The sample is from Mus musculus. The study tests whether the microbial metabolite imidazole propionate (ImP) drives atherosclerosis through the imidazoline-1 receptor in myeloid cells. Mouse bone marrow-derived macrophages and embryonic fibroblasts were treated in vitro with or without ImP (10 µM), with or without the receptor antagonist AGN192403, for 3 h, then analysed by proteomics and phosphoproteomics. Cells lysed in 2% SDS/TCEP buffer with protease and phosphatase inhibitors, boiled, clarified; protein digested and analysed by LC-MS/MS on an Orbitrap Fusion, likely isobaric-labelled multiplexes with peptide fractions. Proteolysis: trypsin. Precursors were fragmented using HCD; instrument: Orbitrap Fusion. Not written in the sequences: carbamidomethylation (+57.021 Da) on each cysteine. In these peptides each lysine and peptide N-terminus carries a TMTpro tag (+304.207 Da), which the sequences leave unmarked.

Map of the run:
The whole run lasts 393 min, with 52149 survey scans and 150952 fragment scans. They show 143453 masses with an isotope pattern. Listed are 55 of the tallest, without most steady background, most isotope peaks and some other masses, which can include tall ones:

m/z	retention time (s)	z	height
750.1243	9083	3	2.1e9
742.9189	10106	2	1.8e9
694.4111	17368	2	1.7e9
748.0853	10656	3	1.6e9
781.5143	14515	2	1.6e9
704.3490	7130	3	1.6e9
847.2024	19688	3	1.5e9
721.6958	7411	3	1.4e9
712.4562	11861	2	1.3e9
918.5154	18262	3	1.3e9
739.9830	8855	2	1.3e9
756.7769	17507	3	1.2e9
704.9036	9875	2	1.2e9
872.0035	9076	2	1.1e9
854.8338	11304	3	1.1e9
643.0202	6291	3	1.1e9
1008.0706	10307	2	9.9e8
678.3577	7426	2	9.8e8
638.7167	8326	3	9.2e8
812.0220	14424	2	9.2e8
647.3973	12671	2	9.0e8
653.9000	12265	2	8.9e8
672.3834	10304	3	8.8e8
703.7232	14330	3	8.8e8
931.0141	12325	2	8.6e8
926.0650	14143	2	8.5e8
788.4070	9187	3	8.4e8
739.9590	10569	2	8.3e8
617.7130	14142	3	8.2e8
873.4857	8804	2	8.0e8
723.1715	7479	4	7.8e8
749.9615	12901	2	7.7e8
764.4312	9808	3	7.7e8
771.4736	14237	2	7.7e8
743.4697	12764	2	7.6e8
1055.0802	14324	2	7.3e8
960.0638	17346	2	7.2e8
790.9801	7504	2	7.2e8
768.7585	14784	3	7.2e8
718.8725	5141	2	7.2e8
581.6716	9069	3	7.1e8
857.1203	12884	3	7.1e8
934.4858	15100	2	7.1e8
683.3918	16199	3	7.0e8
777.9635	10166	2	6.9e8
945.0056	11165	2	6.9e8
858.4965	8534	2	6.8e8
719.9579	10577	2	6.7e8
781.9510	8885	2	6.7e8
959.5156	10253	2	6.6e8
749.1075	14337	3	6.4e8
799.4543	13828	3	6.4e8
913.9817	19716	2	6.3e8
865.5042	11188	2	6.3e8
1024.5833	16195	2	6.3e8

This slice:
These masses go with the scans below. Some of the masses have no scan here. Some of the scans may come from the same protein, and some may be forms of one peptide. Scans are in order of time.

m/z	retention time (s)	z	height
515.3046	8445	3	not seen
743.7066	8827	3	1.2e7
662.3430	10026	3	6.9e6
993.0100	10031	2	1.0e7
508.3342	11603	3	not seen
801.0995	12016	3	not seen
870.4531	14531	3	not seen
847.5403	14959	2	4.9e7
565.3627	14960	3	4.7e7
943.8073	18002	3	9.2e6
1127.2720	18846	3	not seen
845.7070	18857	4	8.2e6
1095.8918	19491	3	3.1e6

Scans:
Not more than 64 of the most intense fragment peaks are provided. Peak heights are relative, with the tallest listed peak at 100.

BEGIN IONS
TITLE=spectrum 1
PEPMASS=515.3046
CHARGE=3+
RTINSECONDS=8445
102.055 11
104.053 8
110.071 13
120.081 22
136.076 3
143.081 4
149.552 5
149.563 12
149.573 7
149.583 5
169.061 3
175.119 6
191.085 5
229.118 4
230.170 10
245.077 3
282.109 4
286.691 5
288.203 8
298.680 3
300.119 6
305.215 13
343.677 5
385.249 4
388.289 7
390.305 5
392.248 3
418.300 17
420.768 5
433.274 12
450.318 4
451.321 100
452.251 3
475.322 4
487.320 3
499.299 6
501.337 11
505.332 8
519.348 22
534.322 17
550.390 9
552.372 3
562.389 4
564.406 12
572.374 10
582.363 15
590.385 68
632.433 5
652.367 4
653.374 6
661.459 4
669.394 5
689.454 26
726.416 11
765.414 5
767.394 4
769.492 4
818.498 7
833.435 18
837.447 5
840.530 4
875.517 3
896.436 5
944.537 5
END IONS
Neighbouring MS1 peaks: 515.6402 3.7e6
Proposed peptide: LTAVEGSMK
Assignment confidence: 99%
Assigned peaks: immonium E 102.055, immonium M 104.053, VE internal 229.118, cleaved tag 305.215, a1 390.305, b1 418.300, y1 451.321, b2-18 501.337, b2 519.348, a3 562.389, b3-18 572.374, y2 582.363, b3 590.385, y3-17 652.367, a4 661.459, y3 669.394, b4 689.454, y4 726.416, b5 818.498, y5-18 837.447, b6 875.517, b7-18 944.537

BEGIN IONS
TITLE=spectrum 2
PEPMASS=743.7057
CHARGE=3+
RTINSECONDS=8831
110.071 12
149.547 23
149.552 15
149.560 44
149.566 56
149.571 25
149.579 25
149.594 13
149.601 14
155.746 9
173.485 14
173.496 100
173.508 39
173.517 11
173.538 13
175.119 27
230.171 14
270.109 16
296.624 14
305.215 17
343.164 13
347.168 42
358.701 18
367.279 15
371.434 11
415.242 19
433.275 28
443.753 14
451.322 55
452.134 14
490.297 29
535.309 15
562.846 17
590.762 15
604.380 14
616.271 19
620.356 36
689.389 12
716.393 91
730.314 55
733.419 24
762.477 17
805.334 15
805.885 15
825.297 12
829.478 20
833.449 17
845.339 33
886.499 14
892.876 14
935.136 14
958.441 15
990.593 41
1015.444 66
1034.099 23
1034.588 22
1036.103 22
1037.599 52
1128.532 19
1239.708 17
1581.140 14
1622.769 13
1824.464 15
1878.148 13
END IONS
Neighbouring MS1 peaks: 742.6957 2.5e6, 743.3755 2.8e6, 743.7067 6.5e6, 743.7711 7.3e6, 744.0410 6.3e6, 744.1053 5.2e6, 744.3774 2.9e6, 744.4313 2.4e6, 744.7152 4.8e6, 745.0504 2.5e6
Proposed peptide: QGPELGSQLGLDGGPGDGDR
Assignment confidence: 99%
Assigned peaks: y1 175.119, PGD internal 270.109, cleaved tag 305.215, GLDG internal 343.164, y3 347.168, b1 433.275, b2 490.297, y6 616.271, b4 716.393, y8 730.314, b5 829.478, y9 845.339, b6 886.499, y11 1015.444, y12 1128.532

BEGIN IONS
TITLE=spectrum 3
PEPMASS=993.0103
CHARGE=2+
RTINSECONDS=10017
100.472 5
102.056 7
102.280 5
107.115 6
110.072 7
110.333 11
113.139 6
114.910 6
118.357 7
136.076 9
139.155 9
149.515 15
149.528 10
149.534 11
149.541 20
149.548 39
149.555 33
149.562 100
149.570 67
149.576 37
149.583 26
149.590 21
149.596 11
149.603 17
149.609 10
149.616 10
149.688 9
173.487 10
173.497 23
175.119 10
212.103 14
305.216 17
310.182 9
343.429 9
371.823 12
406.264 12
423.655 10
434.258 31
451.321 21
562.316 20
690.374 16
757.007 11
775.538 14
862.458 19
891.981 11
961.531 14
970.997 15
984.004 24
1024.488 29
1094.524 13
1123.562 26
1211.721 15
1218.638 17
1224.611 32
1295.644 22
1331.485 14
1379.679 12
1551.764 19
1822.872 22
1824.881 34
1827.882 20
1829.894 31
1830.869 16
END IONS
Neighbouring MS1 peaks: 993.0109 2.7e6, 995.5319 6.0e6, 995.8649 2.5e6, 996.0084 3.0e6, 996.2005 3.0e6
Proposed peptide: EQQATVTSSIMQAMR
Assignment confidence: 99%
Assigned peaks: immonium E 102.056, y1 175.119, cleaved tag 305.216, a1 406.264, b1 434.258, b2 562.316, b3 690.374, b5 862.458, b6 961.531, prec-18^2 984.004, y9 1024.488, y10 1123.562, b9-18 1218.638, y11 1224.611, y12 1295.644, y14 1551.764

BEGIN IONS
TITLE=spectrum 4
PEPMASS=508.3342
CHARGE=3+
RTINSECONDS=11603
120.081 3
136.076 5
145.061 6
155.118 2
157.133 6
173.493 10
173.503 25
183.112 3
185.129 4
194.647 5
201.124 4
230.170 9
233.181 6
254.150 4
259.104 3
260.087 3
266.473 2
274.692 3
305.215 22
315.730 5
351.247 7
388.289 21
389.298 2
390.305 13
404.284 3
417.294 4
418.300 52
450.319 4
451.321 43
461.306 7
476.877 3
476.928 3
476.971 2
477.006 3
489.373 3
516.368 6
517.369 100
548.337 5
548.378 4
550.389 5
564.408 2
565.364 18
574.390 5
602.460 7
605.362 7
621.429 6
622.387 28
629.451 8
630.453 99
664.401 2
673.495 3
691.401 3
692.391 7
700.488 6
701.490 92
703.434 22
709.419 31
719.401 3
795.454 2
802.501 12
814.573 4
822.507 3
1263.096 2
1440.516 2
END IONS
Proposed peptide: IVIALSGNK
Assignment confidence: 99%
Assigned peaks: SG internal 145.061, IA-28 internal 157.133, LS-18 internal 183.112, IA internal 185.129, LS internal 201.124, SGN internal 259.104, cleaved tag 305.215, a1 390.305, b1 418.300, y1 451.321, a2 489.373, b2 517.369, y2-17 548.337, y2 565.364, a3 602.460, y3-17 605.362, y3 622.387, b3 630.453, a4 673.495, y4-18 691.401, y4-17 692.391, b4 701.490, y4 709.419, b5 814.573, y5 822.507

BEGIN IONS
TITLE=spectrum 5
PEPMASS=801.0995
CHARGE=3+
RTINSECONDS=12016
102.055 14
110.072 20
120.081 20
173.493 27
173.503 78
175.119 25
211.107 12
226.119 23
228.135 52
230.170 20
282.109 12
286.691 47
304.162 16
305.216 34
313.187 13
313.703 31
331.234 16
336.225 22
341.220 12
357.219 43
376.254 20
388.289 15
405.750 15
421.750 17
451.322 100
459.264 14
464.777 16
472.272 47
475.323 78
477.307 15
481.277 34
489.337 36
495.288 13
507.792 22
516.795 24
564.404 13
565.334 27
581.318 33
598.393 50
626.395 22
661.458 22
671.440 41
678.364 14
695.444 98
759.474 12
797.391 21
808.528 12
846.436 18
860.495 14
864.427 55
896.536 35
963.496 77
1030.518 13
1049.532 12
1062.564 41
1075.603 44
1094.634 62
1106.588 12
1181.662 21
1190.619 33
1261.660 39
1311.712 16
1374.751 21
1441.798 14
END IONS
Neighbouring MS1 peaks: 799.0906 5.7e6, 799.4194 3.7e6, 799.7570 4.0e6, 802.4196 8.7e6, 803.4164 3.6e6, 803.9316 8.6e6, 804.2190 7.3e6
Proposed peptide: ALHSFTAETSEDLPFK
Assignment confidence: 99%
Assigned peaks: immonium E 102.055, immonium H 110.072, immonium F 120.081, cleaved tag 305.216, b3^2 313.703, b4^2 357.219, b1 376.254, b5-18^2 421.750, y1 451.322, b6-18^2 472.272, b6^2 481.277, b2 489.337, b7-18^2 507.792, b7^2 516.795, b8^2 581.318, y2 598.393, b3 626.395, y3 695.444, b12^2 797.391, y4 808.528, b5 860.495

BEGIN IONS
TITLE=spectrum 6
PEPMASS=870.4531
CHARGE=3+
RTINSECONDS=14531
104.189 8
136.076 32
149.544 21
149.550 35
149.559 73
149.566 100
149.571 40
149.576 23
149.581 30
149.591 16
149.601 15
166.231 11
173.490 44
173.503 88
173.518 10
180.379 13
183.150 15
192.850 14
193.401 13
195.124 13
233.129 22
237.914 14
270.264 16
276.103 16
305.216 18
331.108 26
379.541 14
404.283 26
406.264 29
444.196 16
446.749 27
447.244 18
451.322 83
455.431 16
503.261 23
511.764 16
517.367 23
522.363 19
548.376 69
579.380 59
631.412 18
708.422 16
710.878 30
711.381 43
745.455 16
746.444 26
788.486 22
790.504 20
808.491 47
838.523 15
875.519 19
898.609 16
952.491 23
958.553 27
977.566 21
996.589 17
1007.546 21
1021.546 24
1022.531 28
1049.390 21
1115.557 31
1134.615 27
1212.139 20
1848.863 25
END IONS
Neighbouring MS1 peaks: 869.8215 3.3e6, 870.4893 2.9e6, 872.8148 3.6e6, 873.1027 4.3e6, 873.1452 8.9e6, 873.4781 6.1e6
Proposed peptide: unidentified

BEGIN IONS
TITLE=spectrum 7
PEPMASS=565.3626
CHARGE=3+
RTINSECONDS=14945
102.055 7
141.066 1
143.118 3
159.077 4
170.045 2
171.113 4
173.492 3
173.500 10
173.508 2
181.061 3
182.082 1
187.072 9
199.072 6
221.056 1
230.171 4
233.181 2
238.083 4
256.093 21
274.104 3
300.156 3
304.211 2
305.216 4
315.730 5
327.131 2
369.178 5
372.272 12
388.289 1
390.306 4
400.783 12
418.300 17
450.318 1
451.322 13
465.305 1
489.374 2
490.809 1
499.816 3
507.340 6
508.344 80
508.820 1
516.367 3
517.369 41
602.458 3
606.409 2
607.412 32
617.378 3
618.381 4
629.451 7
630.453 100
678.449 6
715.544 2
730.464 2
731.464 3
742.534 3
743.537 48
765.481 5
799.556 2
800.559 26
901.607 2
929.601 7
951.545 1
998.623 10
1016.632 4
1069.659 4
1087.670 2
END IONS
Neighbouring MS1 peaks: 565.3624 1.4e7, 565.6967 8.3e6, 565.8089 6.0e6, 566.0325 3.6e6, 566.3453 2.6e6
Proposed peptide: LVLLGESAVGK
Assignment confidence: 99%
Assigned peaks: immonium E 102.055, SA-18 internal 141.066, LG-28 internal 143.118, SA internal 159.077, LG internal 171.113, GE internal 187.072, GES-18 internal 256.093, GES internal 274.104, LGE internal 300.156, y3^2 304.211, cleaved tag 305.216, a1 390.306, b1 418.300, y1 451.322, a2 489.374, y2 508.344, b2 517.369, a3 602.458, y3 607.412, b3 630.453, y4 678.449, a4 715.544, b4 743.537, y5 765.481, b5 800.559, a6 901.607, b6 929.601, y7 951.545, b7-18 998.623, b7 1016.632, b8-18 1069.659, b8 1087.670

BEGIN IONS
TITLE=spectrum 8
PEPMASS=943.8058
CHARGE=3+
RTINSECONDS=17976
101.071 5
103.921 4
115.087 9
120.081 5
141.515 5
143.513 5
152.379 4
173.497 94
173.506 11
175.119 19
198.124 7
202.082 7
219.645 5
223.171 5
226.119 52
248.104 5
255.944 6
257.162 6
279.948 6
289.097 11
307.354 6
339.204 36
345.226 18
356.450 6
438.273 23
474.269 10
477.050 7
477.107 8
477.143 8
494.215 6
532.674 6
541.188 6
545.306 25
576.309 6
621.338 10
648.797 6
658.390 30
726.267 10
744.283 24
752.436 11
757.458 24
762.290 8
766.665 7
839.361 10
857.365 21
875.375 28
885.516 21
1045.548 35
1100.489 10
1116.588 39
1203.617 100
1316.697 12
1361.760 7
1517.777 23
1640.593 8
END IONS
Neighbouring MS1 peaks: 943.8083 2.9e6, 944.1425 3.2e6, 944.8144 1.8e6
Proposed peptide: unknown

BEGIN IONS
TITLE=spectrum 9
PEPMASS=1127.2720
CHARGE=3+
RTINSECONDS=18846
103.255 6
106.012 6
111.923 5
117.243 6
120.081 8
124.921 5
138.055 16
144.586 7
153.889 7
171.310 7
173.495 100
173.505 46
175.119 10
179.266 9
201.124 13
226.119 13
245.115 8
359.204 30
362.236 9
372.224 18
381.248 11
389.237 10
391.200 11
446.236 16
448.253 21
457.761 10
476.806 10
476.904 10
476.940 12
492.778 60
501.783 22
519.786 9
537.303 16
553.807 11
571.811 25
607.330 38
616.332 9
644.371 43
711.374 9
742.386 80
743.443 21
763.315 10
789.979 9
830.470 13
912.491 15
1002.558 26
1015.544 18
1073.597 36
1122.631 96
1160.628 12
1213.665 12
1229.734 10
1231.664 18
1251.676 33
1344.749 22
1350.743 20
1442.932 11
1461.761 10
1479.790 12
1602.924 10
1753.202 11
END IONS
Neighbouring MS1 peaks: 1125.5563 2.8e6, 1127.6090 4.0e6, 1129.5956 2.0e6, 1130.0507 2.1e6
Proposed peptide: GPGQVSTAASALSLDLQEVEPLGLPQASPSR
Assignment confidence: 99%
Assigned peaks: y1 175.119, LS internal 201.124, PQ internal 226.119, y3 359.204, b1 362.236, PLGL internal 381.248, y4 446.236, b4 644.371, y7 742.386, b5 743.443, b6 830.470, y9 912.491, b8 1002.558, b9 1073.597, y11 1122.631, b10 1160.628, b11-18 1213.665, b11 1231.664, y12 1251.676, b12 1344.749, y13 1350.743, y14-18 1461.761, y14 1479.790

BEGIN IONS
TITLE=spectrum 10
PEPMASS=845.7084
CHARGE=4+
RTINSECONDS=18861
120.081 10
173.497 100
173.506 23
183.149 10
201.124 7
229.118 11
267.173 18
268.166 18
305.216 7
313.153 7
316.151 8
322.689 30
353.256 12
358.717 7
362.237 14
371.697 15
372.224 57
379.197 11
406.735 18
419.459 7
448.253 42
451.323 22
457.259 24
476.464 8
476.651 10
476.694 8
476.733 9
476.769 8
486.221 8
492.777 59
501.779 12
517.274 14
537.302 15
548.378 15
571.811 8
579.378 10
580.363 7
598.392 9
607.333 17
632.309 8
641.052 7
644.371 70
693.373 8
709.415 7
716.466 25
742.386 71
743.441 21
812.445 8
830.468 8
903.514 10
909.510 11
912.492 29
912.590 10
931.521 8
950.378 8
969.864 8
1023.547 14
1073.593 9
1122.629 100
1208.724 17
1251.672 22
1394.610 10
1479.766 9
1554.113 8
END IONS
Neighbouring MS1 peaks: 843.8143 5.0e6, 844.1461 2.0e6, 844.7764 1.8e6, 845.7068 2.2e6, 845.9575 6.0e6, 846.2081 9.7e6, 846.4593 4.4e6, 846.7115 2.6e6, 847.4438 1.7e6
The same neutral mass as scan 9, in a different charge state and at about the same time. Shared peaks include that scan's b4, b5, b6, b9, y7, y9, y11 and y12.
Proposed peptide: GPGQVSTAASALSLDLQEVEPLGLPQASPSR
Assignment confidence: 90%
Assigned peaks: PLG internal 268.166, cleaved tag 305.216, SLD internal 316.151, b1 362.237, y7^2 371.697, DLQE internal 486.221, y5 517.274, b4 644.371, y7 742.386, b5 743.441, b6 830.468, y9 912.492, b7 931.521, b9 1073.593, y11 1122.629, y12 1251.672

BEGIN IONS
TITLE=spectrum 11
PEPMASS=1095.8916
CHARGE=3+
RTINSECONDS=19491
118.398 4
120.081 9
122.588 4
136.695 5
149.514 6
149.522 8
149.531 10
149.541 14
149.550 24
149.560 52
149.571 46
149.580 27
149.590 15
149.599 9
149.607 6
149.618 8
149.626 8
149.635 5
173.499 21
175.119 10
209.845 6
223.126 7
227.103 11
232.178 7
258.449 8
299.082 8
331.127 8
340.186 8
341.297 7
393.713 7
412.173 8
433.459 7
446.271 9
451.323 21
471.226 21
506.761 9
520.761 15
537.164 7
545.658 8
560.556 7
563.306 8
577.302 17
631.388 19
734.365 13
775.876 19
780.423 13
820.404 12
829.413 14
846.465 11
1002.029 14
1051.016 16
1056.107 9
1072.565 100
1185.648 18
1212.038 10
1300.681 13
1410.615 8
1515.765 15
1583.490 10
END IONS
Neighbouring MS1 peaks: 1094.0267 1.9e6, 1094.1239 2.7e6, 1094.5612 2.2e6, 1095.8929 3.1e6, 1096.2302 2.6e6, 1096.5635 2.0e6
Proposed peptide: TRS(+79.97)PDVISSASTALSQDIPEIASEALSR
Assignment confidence: 85%
Could also be: T(+79.97)RSPDVISSASTALSQDIPEIASEALSR 5%
The doubt is over which residue is modified.
Assigned peaks, taking the likeliest candidate: y1 175.119, PE internal 227.103, SQD internal 331.127, IPE internal 340.186, y4 446.271, b5^2 471.226, b6^2 520.761, b7^2 577.302, b3-98 631.388, b11-18^2 734.365, b13-98^2 780.423, b13-18^2 820.404, b13^2 829.413, y8 846.465, b17-98^2 1002.029, b17^2 1051.016, y10 1072.565, y11 1185.648, y12 1300.681, y14 1515.765

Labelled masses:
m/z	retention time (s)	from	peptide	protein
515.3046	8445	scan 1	LTAVEGSMK	Edc4
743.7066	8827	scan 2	QGPELGSQLGLDGGPGDGDR	Edc4
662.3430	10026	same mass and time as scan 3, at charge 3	EQQATVTSSIMQAMR	Edc4
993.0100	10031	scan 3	EQQATVTSSIMQAMR	Edc4
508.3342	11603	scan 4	IVIALSGNK	Rab5a
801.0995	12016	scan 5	ALHSFTAETSEDLPFK	Sh3d19
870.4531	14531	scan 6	unknown	-
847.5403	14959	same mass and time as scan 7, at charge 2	LVLLGESAVGK	Rab5a (or a close relative)
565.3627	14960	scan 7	LVLLGESAVGK	Rab5a (or a close relative)
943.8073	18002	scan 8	unknown	-
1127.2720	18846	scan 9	GPGQVSTAASALSLDLQEVEPLGLPQASPSR	Edc4
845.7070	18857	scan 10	GPGQVSTAASALSLDLQEVEPLGLPQASPSR	Edc4
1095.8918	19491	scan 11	TRS(+79.97)PDVISSASTALSQDIPEIASEALSR (site uncertain)	Edc4

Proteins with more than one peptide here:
- Scans 1, 2, 3, 9, 10 and 11: 5 peptides of Enhancer of mRNA-decapping protein 4 (Edc4, Q3UJB9). These scans cover residues 700-758, 790-809, 1079-1087 and 1238-1252 of its 1406 residues.
- Scans 4 and 7: 2 peptides of Ras-related protein Rab-5A (Rab5a, Q9CQD1). These scans cover residues 23-33 and 126-134 of its 215 residues. 1 of the peptides could also come from a close relative.